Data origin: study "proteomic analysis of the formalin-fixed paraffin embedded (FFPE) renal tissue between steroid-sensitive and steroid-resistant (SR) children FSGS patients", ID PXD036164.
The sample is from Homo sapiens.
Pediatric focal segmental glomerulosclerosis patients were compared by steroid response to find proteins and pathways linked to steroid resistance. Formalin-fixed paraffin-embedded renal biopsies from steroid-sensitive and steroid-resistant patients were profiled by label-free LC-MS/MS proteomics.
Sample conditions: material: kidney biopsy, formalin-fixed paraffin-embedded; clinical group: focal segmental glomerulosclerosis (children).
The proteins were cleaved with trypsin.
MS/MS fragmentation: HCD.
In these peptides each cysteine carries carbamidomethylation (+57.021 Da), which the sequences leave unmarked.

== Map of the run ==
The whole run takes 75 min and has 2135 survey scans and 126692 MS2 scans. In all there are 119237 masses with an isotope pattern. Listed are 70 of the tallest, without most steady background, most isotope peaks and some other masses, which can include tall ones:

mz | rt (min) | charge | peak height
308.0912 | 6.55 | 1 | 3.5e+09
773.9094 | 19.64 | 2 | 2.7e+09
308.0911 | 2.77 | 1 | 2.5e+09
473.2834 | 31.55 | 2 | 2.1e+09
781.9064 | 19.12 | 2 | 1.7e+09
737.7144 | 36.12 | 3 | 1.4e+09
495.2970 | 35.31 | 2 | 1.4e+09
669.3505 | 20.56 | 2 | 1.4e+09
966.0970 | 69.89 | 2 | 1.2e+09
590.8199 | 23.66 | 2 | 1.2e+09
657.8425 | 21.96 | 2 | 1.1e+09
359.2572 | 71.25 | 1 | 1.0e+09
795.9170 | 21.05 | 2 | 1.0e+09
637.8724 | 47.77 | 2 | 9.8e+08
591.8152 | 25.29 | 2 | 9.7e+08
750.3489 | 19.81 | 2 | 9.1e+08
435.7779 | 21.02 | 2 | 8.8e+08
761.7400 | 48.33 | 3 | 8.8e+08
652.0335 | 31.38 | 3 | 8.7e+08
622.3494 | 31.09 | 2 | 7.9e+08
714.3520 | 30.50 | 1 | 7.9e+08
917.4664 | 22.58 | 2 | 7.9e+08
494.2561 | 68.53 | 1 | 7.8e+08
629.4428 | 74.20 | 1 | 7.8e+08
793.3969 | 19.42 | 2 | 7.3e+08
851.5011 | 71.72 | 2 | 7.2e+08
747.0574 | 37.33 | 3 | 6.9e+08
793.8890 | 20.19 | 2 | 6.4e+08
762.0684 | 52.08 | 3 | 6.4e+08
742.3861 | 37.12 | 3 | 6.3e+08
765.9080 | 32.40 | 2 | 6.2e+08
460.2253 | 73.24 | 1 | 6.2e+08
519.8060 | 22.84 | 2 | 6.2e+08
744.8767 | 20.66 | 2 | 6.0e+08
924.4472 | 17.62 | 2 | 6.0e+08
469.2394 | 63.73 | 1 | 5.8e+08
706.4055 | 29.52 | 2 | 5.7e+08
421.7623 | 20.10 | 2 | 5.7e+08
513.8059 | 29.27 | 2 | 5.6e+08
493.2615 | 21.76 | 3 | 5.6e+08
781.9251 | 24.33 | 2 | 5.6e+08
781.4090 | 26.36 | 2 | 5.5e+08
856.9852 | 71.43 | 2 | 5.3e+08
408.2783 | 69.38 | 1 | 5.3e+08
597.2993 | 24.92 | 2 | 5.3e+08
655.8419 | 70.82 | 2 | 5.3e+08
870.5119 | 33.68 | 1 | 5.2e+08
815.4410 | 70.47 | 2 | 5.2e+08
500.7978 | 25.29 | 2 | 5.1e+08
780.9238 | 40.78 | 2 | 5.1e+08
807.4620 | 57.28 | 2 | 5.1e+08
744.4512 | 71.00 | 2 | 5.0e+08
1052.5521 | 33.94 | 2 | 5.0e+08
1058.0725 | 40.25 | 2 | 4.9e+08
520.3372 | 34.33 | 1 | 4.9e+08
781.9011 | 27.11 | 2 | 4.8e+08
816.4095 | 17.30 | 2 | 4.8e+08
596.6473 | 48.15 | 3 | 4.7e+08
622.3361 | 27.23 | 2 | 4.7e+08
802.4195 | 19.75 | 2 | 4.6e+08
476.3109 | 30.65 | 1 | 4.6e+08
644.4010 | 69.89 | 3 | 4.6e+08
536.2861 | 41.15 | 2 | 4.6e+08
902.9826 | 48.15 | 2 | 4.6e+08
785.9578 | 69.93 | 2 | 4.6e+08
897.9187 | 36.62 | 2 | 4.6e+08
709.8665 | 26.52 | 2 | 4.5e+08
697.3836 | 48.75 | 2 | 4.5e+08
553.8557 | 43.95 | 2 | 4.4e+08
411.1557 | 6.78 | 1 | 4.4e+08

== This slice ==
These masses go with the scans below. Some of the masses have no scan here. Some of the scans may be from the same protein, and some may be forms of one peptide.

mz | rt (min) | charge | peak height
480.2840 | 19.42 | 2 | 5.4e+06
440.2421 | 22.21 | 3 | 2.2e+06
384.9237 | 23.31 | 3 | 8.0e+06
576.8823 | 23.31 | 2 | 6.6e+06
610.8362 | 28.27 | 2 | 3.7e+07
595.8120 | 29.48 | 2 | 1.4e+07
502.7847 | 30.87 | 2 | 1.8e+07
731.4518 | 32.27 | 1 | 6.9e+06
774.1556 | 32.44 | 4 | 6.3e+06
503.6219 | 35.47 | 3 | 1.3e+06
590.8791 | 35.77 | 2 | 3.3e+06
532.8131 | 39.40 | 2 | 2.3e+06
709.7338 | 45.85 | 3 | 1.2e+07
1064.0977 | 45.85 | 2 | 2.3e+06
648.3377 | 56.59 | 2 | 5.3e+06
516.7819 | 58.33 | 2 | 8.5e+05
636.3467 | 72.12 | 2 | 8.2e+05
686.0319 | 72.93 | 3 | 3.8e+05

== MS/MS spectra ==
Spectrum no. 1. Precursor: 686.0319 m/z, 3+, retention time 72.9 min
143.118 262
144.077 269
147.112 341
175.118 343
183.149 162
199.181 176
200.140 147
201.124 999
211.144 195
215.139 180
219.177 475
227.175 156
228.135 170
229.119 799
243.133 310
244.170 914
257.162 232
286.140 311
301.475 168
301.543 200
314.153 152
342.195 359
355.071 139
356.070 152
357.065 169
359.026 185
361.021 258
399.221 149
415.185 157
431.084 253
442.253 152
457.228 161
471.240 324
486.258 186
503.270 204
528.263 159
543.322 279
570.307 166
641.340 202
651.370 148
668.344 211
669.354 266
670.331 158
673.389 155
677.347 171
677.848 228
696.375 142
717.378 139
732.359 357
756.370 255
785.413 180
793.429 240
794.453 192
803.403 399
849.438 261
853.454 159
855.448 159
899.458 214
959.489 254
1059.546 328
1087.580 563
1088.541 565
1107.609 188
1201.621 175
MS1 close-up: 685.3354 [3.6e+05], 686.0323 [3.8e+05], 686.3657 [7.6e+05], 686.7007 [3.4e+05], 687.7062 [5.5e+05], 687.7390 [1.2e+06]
Assignment: DLLEVADVLEK(+27.99)ATQCVPK - 90%
Assigned peaks:
143.118 262 ?
144.077 269 ?
147.112 341 y1
175.118 343 ?
183.149 162 ?
199.181 176 ?
200.140 147 ?
201.124 999 a2
211.144 195 ?
215.139 180 ?
219.177 475 ?
227.175 156 ?
228.135 170 ?
229.119 799 b2
243.133 310 ?
244.170 914 y2
257.162 232 ?
286.140 311 int. VAD
301.475 168 ?
301.543 200 ?
314.153 152 ?
342.195 359 ?
355.071 139 ?
356.070 152 ?
357.065 169 ?
359.026 185 ?
361.021 258 ?
399.221 149 int. LEK(+27.99)
415.185 157 ?
431.084 253 ?
442.253 152 ?
457.228 161 int. DVLE
471.240 324 b4
486.258 186 ?
503.270 204 y4
528.263 159 ?
543.322 279 ?
570.307 166 b5
641.340 202 b6
651.370 148 ?
668.344 211 ?
669.354 266 ?
670.331 158 ?
673.389 155 ?
677.347 171 ?
677.848 228 ?
696.375 142 ?
717.378 139 ?
732.359 357 y6
756.370 255 b7
785.413 180 ?
793.429 240 y14(2+)
794.453 192 ?
803.403 399 y7
849.438 261 y15-NH3(2+)
853.454 159 ?
855.448 159 b8
899.458 214 ?
959.489 254 y8
1059.546 328 ?
1087.580 563 ?
1088.541 565 y9
1107.609 188 ?
1201.621 175 y10

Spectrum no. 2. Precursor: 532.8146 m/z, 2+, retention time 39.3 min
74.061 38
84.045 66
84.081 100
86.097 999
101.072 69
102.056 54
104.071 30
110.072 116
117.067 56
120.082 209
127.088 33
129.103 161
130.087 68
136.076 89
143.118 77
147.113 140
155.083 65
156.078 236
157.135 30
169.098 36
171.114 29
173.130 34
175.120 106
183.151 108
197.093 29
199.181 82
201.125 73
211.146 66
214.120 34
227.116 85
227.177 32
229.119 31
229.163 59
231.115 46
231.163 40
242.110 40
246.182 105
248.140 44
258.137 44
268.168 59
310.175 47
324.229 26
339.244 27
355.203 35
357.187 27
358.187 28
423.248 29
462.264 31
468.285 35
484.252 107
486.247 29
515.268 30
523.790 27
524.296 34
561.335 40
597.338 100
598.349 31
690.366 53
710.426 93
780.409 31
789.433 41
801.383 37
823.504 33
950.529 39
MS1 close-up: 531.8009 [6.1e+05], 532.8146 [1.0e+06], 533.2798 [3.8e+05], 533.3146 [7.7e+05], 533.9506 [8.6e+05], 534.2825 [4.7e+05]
Assignment: PGSLPLLPDR - 15% or LPGSLPPDLR - 10%
Assigned peaks, assuming the first:
74.061 38 ?
84.045 66 ?
84.081 100 ?
86.097 999 Imm-L/I
101.072 69 ?
102.056 54 ?
104.071 30 ?
110.072 116 ?
117.067 56 ?
120.082 209 ?
127.088 33 a2
129.103 161 ?
130.087 68 ?
136.076 89 ?
143.118 77 ?
147.113 140 ?
155.083 65 b2
156.078 236 ?
157.135 30 ?
169.098 36 ?
171.114 29 ?
173.130 34 ?
175.120 106 y1
183.151 108 ?
197.093 29 ?
199.181 82 ?
201.125 73 ?
211.146 66 ?
214.120 34 a3
227.116 85 ?
227.177 32 ?
229.119 31 ?
229.163 59 ?
231.115 46 ?
231.163 40 ?
242.110 40 b3
246.182 105 ?
248.140 44 ?
258.137 44 ?
268.168 59 ?
310.175 47 ?
324.229 26 int. LPL
339.244 27 ?
355.203 35 b4
357.187 27 ?
358.187 28 ?
423.248 29 ?
462.264 31 ?
468.285 35 ?
484.252 107 ?
486.247 29 ?
515.268 30 ?
523.790 27 ?
524.296 34 precursor-NH3(2+)
561.335 40 ?
597.338 100 ?
598.349 31 ?
690.366 53 ?
710.426 93 y6
780.409 31 ?
789.433 41 ?
801.383 37 ?
823.504 33 y7
950.529 39 y9-NH3

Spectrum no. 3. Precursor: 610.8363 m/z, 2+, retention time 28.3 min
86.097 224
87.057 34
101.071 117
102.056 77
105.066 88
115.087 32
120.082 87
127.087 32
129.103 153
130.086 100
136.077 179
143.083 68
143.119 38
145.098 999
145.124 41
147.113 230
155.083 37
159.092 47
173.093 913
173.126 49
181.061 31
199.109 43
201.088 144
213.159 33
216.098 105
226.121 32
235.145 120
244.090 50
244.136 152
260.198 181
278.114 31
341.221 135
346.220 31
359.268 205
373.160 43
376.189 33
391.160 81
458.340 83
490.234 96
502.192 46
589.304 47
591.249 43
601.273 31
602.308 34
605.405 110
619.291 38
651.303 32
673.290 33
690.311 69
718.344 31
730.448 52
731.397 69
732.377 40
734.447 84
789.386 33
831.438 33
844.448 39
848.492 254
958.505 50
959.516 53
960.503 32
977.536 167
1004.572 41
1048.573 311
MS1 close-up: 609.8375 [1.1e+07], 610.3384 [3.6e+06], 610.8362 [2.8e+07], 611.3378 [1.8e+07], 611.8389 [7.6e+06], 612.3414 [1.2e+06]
Assignment: unknown

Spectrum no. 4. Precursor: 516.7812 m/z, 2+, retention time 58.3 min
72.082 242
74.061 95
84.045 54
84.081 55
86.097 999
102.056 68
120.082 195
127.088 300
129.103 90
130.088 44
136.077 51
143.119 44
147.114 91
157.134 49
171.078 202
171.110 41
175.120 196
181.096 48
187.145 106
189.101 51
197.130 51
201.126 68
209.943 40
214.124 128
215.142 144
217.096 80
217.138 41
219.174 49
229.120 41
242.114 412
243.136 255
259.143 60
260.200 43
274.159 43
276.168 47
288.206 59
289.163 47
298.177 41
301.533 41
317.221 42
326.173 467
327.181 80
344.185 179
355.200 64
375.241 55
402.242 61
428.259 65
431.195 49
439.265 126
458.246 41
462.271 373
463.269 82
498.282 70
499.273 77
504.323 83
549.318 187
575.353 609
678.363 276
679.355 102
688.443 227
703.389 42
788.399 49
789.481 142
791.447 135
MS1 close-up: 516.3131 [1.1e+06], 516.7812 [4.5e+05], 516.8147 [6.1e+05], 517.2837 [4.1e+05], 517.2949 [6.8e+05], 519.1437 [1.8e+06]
Assignment: (+27.99)-AAALEFLNR - 85%
Assigned peaks:
72.082 242 ?
74.061 95 ?
84.045 54 Imm-E-H2O
84.081 55 ?
86.097 999 Imm-L/I
102.056 68 Imm-E
120.082 195 Imm-F
127.088 300 ?
129.103 90 ?
130.088 44 ?
136.077 51 ?
143.119 44 ?
147.114 91 ?
157.134 49 ?
171.078 202 b2
171.110 41 ?
175.120 196 y1
181.096 48 ?
187.145 106 ?
189.101 51 ?
197.130 51 ?
201.126 68 ?
209.943 40 ?
214.124 128 a3
215.142 144 ?
217.096 80 ?
217.138 41 ?
219.174 49 ?
229.120 41 ?
242.114 412 b3
243.136 255 ?
259.143 60 ?
260.200 43 ?
274.159 43 ?
276.168 47 ?
288.206 59 ?
289.163 47 y2
298.177 41 ?
301.533 41 ?
317.221 42 ?
326.173 467 ?
327.181 80 ?
344.185 179 ?
355.200 64 b4
375.241 55 ?
402.242 61 ?
428.259 65 ?
431.195 49 ?
439.265 126 ?
458.246 41 ?
462.271 373 ?
463.269 82 ?
498.282 70 ?
499.273 77 ?
504.323 83 ?
549.318 187 y4
575.353 609 ?
678.363 276 y5
679.355 102 ?
688.443 227 ?
703.389 42 ?
788.399 49 ?
789.481 142 ?
791.447 135 y6

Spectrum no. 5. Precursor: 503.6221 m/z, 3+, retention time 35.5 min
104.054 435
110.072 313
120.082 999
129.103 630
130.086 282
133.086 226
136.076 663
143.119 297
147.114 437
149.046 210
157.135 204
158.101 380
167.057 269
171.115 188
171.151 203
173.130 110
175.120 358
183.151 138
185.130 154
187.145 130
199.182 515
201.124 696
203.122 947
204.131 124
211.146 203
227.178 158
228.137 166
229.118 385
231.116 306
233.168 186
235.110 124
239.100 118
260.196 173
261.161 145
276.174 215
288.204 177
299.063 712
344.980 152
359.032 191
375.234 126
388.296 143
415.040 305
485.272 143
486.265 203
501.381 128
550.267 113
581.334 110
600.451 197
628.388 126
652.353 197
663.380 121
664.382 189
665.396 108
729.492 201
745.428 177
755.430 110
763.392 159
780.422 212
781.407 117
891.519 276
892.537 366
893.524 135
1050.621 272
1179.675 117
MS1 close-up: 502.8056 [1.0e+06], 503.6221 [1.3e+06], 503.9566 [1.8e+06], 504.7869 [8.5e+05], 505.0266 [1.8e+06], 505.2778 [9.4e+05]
Assignment: MVVESAYEVIKLK - 99%
Assigned peaks:
104.054 435 Imm-M
110.072 313 ?
120.082 999 ?
129.103 630 y1-H2O
130.086 282 y1-NH3
133.086 226 ?
136.076 663 Imm-Y
143.119 297 ?
147.114 437 y1
149.046 210 ?
157.135 204 ?
158.101 380 ?
167.057 269 ?
171.115 188 ?
171.151 203 ?
173.130 110 ?
175.120 358 ?
183.151 138 ?
185.130 154 ?
187.145 130 ?
199.182 515 ?
201.124 696 ?
203.122 947 a2
204.131 124 ?
211.146 203 ?
227.178 158 ?
228.137 166 ?
229.118 385 ?
231.116 306 b2
233.168 186 ?
235.110 124 ?
239.100 118 ?
260.196 173 y2
261.161 145 ?
276.174 215 ?
288.204 177 ?
299.063 712 ?
344.980 152 ?
359.032 191 ?
375.234 126 ?
388.296 143 y3
415.040 305 ?
485.272 143 ?
486.265 203 ?
501.381 128 y4
550.267 113 ?
581.334 110 y10-H2O(2+)
600.451 197 y5
628.388 126 ?
652.353 197 ?
663.380 121 ?
664.382 189 ?
665.396 108 ?
729.492 201 y6
745.428 177 ?
755.430 110 ?
763.392 159 ?
780.422 212 ?
781.407 117 ?
891.519 276 ?
892.537 366 y7
893.524 135 ?
1050.621 272 y9
1179.675 117 y10

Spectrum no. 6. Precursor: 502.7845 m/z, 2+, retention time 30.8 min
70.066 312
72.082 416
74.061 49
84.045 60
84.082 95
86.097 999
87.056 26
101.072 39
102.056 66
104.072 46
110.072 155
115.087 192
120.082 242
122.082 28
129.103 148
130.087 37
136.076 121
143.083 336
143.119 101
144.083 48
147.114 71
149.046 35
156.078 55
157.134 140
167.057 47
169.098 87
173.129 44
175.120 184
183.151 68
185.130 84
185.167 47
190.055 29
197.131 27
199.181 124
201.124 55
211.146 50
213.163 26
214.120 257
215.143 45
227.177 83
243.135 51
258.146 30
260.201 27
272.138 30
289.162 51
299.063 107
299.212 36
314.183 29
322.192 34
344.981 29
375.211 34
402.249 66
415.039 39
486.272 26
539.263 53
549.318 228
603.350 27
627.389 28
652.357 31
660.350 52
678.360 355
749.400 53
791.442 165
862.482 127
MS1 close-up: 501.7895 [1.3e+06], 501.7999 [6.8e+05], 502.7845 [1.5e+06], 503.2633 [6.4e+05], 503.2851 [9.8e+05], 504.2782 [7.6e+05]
Relative to scan 4, the neutral mass is about 27.99 Da lighter. Shared peaks include scan 4's y1, y2, y4, y5 and y6. Moved by the same mass: scan 4's b2 to 143.083, b3 to 214.120.
Assignment: AAALEFLNR - 99%
Assigned peaks:
70.066 312 ?
72.082 416 ?
74.061 49 ?
84.045 60 Imm-E-H2O
84.082 95 ?
86.097 999 Imm-L/I
87.056 26 Imm-N
101.072 39 ?
102.056 66 Imm-E
104.072 46 ?
110.072 155 ?
115.087 192 a2
120.082 242 Imm-F
122.082 28 ?
129.103 148 ?
130.087 37 ?
136.076 121 ?
143.083 336 b2
143.119 101 ?
144.083 48 ?
147.114 71 ?
149.046 35 ?
156.078 55 ?
157.134 140 int. AL-CO
167.057 47 ?
169.098 87 ?
173.129 44 ?
175.120 184 y1
183.151 68 ?
185.130 84 int. AL
185.167 47 ?
190.055 29 ?
197.131 27 ?
199.181 124 ?
201.124 55 ?
211.146 50 ?
213.163 26 ?
214.120 257 b3
215.143 45 ?
227.177 83 ?
243.135 51 int. LE
258.146 30 ?
260.201 27 ?
272.138 30 y2-NH3
289.162 51 y2
299.063 107 ?
299.212 36 ?
314.183 29 ?
322.192 34 ?
344.981 29 ?
375.211 34 ?
402.249 66 y3
415.039 39 ?
486.272 26 ?
539.263 53 ?
549.318 228 y4
603.350 27 ?
627.389 28 ?
652.357 31 ?
660.350 52 y5-H2O
678.360 355 y5
749.400 53 ?
791.442 165 y6
862.482 127 y7

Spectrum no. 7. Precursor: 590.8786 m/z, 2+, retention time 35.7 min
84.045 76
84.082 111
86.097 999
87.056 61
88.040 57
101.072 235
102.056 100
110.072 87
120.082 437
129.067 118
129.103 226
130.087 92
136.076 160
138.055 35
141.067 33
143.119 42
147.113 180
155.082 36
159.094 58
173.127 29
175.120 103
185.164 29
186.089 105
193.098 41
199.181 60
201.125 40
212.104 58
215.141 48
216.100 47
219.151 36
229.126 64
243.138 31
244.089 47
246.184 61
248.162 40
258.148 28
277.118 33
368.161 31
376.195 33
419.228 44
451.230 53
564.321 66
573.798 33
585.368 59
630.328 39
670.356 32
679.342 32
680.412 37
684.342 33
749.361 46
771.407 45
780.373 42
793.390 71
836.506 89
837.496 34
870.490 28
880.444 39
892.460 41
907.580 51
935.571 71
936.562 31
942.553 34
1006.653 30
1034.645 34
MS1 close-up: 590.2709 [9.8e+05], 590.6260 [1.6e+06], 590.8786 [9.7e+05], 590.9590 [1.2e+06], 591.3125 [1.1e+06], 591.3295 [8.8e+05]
Assignment: not identified

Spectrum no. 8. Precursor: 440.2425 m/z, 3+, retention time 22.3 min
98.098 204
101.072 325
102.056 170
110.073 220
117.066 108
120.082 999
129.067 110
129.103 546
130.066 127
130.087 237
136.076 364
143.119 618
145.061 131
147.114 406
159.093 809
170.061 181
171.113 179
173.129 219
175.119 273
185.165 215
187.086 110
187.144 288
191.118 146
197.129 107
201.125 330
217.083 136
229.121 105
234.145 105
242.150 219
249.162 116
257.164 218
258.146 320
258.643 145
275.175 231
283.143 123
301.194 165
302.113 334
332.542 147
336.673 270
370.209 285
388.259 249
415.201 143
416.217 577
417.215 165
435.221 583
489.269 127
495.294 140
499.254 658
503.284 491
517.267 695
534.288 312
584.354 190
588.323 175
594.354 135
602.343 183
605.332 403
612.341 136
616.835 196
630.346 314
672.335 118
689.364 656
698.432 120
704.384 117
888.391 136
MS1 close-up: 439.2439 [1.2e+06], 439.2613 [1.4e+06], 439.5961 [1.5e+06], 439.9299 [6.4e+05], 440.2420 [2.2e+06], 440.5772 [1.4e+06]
Assignment: unassigned

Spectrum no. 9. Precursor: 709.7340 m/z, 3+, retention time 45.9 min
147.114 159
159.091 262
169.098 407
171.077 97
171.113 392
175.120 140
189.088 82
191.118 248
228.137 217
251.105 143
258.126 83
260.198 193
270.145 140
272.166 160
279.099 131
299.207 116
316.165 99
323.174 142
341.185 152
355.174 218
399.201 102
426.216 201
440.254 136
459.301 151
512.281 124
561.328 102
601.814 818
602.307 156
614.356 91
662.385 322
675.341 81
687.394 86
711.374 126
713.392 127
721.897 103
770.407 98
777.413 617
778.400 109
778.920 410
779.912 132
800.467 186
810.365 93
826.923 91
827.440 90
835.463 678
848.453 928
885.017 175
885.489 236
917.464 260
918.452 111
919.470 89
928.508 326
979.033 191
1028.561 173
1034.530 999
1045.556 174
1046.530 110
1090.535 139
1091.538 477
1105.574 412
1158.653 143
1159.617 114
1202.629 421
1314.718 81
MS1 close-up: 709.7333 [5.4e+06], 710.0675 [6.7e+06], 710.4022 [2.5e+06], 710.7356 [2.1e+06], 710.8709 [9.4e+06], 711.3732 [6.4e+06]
Assignment: GLTSVINQK(+27.99)LKDDEVAQLK - 90%
Assigned peaks:
147.114 159 y1
159.091 262 ?
169.098 407 ?
171.077 97 ?
171.113 392 b2
175.120 140 ?
189.088 82 ?
191.118 248 ?
228.137 217 ?
251.105 143 ?
258.126 83 ?
260.198 193 y2
270.145 140 ?
272.166 160 b3
279.099 131 ?
299.207 116 ?
316.165 99 ?
323.174 142 ?
341.185 152 b4-H2O
355.174 218 ?
399.201 102 int. NQK(+27.99)
426.216 201 ?
440.254 136 b5-H2O
459.301 151 y4
512.281 124 int. INQK(+27.99)
561.328 102 ?
601.814 818 ?
602.307 156 ?
614.356 91 ?
662.385 322 ?
675.341 81 ?
687.394 86 y6
711.374 126 ?
713.392 127 y12-NH3(2+)
721.897 103 y12(2+)
770.407 98 y13-NH3(2+)
777.413 617 ?
778.400 109 ?
778.920 410 y13(2+)
779.912 132 ?
800.467 186 ?
810.365 93 ?
826.923 91 ?
827.440 90 ?
835.463 678 y14(2+)
848.453 928 ?
885.017 175 ?
885.489 236 ?
917.464 260 y8
918.452 111 ?
919.470 89 ?
928.508 326 y16(2+)
979.033 191 y17(2+)
1028.561 173 ?
1034.530 999 ?
1045.556 174 y9
1046.530 110 ?
1090.535 139 ?
1091.538 477 ?
1105.574 412 ?
1158.653 143 y10
1159.617 114 ?
1202.629 421 ?
1314.718 81 y11

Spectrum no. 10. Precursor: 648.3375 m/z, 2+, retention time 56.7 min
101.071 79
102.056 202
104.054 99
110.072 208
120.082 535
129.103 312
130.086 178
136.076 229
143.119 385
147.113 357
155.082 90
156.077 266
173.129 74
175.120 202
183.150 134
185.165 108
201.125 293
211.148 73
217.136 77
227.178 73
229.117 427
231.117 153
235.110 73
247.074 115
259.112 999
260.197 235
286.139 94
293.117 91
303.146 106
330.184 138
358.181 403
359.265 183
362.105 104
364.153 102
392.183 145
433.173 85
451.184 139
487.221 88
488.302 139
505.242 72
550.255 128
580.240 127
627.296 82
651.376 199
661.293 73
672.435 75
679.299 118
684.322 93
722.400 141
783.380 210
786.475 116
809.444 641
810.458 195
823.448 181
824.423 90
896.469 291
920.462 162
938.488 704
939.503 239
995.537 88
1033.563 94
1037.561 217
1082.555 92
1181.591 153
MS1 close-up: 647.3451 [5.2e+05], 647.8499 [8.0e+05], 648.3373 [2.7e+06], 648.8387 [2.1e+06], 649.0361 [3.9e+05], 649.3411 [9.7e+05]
Assignment: (+27.99)-MVVESAYEVIK - 85%
Assigned peaks:
101.071 79 ?
102.056 202 Imm-E
104.054 99 Imm-M
110.072 208 ?
120.082 535 ?
129.103 312 y1-H2O
130.086 178 y1-NH3
136.076 229 Imm-Y
143.119 385 ?
147.113 357 y1
155.082 90 ?
156.077 266 ?
173.129 74 ?
175.120 202 ?
183.150 134 ?
185.165 108 ?
201.125 293 int. VE-CO
211.148 73 ?
217.136 77 ?
227.178 73 ?
229.117 427 int. VE
231.117 153 a2
235.110 73 int. AY
247.074 115 ?
259.112 999 b2
260.197 235 y2
286.139 94 ?
293.117 91 int. YE
303.146 106 ?
330.184 138 a3
358.181 403 b3
359.265 183 y3
362.105 104 ?
364.153 102 int. AYE
392.183 145 int. YEV
433.173 85 ?
451.184 139 int. ESAY
487.221 88 b4
488.302 139 y4
505.242 72 ?
550.255 128 ?
580.240 127 ?
627.296 82 ?
651.376 199 y5
661.293 73 ?
672.435 75 ?
679.299 118 ?
684.322 93 ?
722.400 141 y6
783.380 210 ?
786.475 116 ?
809.444 641 y7
810.458 195 ?
823.448 181 ?
824.423 90 ?
896.469 291 ?
920.462 162 y8-H2O
938.488 704 y8
939.503 239 ?
995.537 88 ?
1033.563 94 ?
1037.561 217 y9
1082.555 92 ?
1181.591 153 ?

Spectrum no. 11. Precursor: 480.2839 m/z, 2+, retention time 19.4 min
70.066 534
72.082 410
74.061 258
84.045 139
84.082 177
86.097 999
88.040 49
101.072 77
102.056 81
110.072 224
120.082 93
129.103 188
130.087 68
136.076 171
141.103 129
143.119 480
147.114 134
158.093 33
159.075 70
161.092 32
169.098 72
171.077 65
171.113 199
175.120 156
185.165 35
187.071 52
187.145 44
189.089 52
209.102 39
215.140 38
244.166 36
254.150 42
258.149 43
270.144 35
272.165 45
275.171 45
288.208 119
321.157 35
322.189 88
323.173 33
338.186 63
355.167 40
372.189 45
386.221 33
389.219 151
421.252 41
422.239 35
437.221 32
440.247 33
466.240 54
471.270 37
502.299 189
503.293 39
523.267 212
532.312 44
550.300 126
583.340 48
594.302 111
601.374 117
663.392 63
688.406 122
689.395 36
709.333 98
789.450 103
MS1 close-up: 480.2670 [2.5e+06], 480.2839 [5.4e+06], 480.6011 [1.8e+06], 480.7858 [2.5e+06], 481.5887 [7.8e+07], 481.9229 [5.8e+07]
Relative to scan 9, this peptide measures about 1167.63 Da lighter. The peaks in common include that scan's b2, b3 and y1.
Assignment: GLTSVINQK - 99%
Assigned peaks:
70.066 534 ?
72.082 410 Imm-V
74.061 258 Imm-T
84.045 139 Imm-Q-NH3
84.082 177 Imm-K-NH3
86.097 999 Imm-L/I
88.040 49 ?
101.072 77 Imm-Q
102.056 81 ?
110.072 224 ?
120.082 93 ?
129.103 188 y1-H2O
130.087 68 y1-NH3
136.076 171 ?
141.103 129 ?
143.119 480 a2
147.114 134 y1
158.093 33 ?
159.075 70 ?
161.092 32 int. TS-CO
169.098 72 ?
171.077 65 int. TS-H2O
171.113 199 b2
175.120 156 ?
185.165 35 ?
187.071 52 ?
187.145 44 int. LT-CO
189.089 52 int. TS
209.102 39 ?
215.140 38 int. LT
244.166 36 a3
254.150 42 b3-H2O
258.149 43 y2-NH3
270.144 35 ?
272.165 45 b3
275.171 45 y2
288.208 119 ?
321.157 35 ?
322.189 88 ?
323.173 33 ?
338.186 63 ?
355.167 40 ?
372.189 45 y3-NH3
386.221 33 y7-H2O(2+)
389.219 151 y3
421.252 41 ?
422.239 35 ?
437.221 32 ?
440.247 33 b5-H2O
466.240 54 ?
471.270 37 precursor-H2O(2+)
502.299 189 y4
503.293 39 ?
523.267 212 ?
532.312 44 ?
550.300 126 ?
583.340 48 ?
594.302 111 ?
601.374 117 y5
663.392 63 ?
688.406 122 y6
689.395 36 ?
709.333 98 ?
789.450 103 y7

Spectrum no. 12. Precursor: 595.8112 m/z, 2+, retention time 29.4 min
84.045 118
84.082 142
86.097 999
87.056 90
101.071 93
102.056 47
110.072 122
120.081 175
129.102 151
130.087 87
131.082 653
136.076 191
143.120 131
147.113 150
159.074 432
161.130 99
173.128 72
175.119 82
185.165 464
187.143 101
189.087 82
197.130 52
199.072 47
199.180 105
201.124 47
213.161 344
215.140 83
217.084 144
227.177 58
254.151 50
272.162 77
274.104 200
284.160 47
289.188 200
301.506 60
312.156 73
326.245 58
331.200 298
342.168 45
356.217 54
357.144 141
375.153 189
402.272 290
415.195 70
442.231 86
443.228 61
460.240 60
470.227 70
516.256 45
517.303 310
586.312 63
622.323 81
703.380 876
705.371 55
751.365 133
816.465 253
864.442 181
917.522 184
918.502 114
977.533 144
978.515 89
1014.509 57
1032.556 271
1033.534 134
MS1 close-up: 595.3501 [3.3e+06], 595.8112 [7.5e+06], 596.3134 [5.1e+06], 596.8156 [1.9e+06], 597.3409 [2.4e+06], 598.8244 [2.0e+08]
Assignment: no peptide assigned

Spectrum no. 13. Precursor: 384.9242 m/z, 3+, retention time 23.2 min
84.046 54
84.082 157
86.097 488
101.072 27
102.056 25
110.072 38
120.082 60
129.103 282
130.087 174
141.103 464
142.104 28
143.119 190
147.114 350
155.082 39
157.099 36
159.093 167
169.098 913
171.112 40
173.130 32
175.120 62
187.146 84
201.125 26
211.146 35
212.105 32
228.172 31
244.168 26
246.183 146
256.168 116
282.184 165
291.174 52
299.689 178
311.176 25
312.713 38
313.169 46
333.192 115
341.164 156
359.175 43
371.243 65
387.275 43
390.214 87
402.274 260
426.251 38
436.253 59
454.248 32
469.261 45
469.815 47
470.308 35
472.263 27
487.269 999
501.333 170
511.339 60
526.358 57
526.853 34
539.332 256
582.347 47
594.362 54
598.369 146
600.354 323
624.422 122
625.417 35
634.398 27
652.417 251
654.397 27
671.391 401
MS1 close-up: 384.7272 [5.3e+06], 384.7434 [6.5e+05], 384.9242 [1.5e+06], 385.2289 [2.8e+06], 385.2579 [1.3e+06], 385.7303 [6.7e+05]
Assignment: TLRPALVGVVK - 99%
Assigned peaks:
84.046 54 ?
84.082 157 Imm-K-NH3
86.097 488 Imm-L/I
101.072 27 ?
102.056 25 ?
110.072 38 ?
120.082 60 ?
129.103 282 y1-H2O
130.087 174 y1-NH3
141.103 464 ?
142.104 28 ?
143.119 190 ?
147.114 350 y1
155.082 39 ?
157.099 36 ?
159.093 167 ?
169.098 913 ?
171.112 40 ?
173.130 32 y3(2+)
175.120 62 ?
187.146 84 a2
201.125 26 ?
211.146 35 ?
212.105 32 ?
228.172 31 y2-H2O
244.168 26 ?
246.183 146 y2
256.168 116 int. VGV
282.184 165 int. PAL
291.174 52 ?
299.689 178 ?
311.176 25 ?
312.713 38 ?
313.169 46 ?
333.192 115 ?
341.164 156 ?
359.175 43 ?
371.243 65 b3
387.275 43 ?
390.214 87 ?
402.274 260 y4
426.251 38 ?
436.253 59 ?
454.248 32 ?
469.261 45 ?
469.815 47 y9(2+)
470.308 35 ?
472.263 27 ?
487.269 999 ?
501.333 170 ?
511.339 60 a5
526.358 57 y10(2+)
526.853 34 ?
539.332 256 b5
582.347 47 ?
594.362 54 ?
598.369 146 ?
600.354 323 ?
624.422 122 a6
625.417 35 ?
634.398 27 b6-H2O
652.417 251 b6
654.397 27 ?
671.391 401 ?

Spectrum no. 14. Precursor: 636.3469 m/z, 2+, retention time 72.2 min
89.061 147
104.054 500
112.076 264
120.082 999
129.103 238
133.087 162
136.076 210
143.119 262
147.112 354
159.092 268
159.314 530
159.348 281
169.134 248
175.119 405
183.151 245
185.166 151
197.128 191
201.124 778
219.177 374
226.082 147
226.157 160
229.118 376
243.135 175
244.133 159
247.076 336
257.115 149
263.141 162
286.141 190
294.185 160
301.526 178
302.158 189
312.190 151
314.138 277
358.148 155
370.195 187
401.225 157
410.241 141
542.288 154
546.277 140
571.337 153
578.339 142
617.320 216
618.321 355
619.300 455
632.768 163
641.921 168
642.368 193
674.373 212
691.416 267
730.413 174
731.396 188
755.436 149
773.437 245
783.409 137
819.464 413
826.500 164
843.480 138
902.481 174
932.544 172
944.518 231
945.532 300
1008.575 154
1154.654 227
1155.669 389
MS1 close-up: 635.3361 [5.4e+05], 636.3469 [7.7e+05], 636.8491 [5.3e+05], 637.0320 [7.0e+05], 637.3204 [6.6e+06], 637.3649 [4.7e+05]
Assignment: not identified

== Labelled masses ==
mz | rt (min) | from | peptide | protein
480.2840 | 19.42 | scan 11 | GLTSVINQK | LDHB
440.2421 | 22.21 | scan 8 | unknown | -
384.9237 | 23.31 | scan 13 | TLRPALVGVVK | GRPEL1
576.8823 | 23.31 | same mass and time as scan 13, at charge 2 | TLRPALVGVVK | GRPEL1
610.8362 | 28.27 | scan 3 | unknown | -
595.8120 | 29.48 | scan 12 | unknown | -
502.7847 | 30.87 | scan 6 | AAALEFLNR | STIP1
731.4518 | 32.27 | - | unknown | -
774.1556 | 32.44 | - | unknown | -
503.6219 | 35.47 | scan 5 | MVVESAYEVIKLK | LDHB
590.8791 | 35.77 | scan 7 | unknown | -
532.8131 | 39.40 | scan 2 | PGSLPLLPDR (only a guess) | -
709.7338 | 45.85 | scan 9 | GLTSVINQK(+27.99)LKDDEVAQLK | LDHB
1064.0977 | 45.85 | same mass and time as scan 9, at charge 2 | GLTSVINQK(+27.99)LKDDEVAQLK | LDHB
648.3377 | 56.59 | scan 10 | (+27.99)-MVVESAYEVIK | LDHB
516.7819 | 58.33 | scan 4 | (+27.99)-AAALEFLNR | STIP1
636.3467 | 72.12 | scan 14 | unknown | -
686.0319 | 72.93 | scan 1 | DLLEVADVLEK(+27.99)ATQCVPK | GRPEL1

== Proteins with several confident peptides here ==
- Scans 1 and 13: 2 peptides of GrpE protein homolog 1, mitochondrial (GRPEL1, Q9HAV7). These scans cover residues 110-127 and 205-215 of its 217 residues.
- Scans 5, 9, 10 and 11: 4 peptides of L-lactate dehydrogenase B chain (LDHB, P07195). These scans cover residues 234-246 and 300-318 of its 334 residues.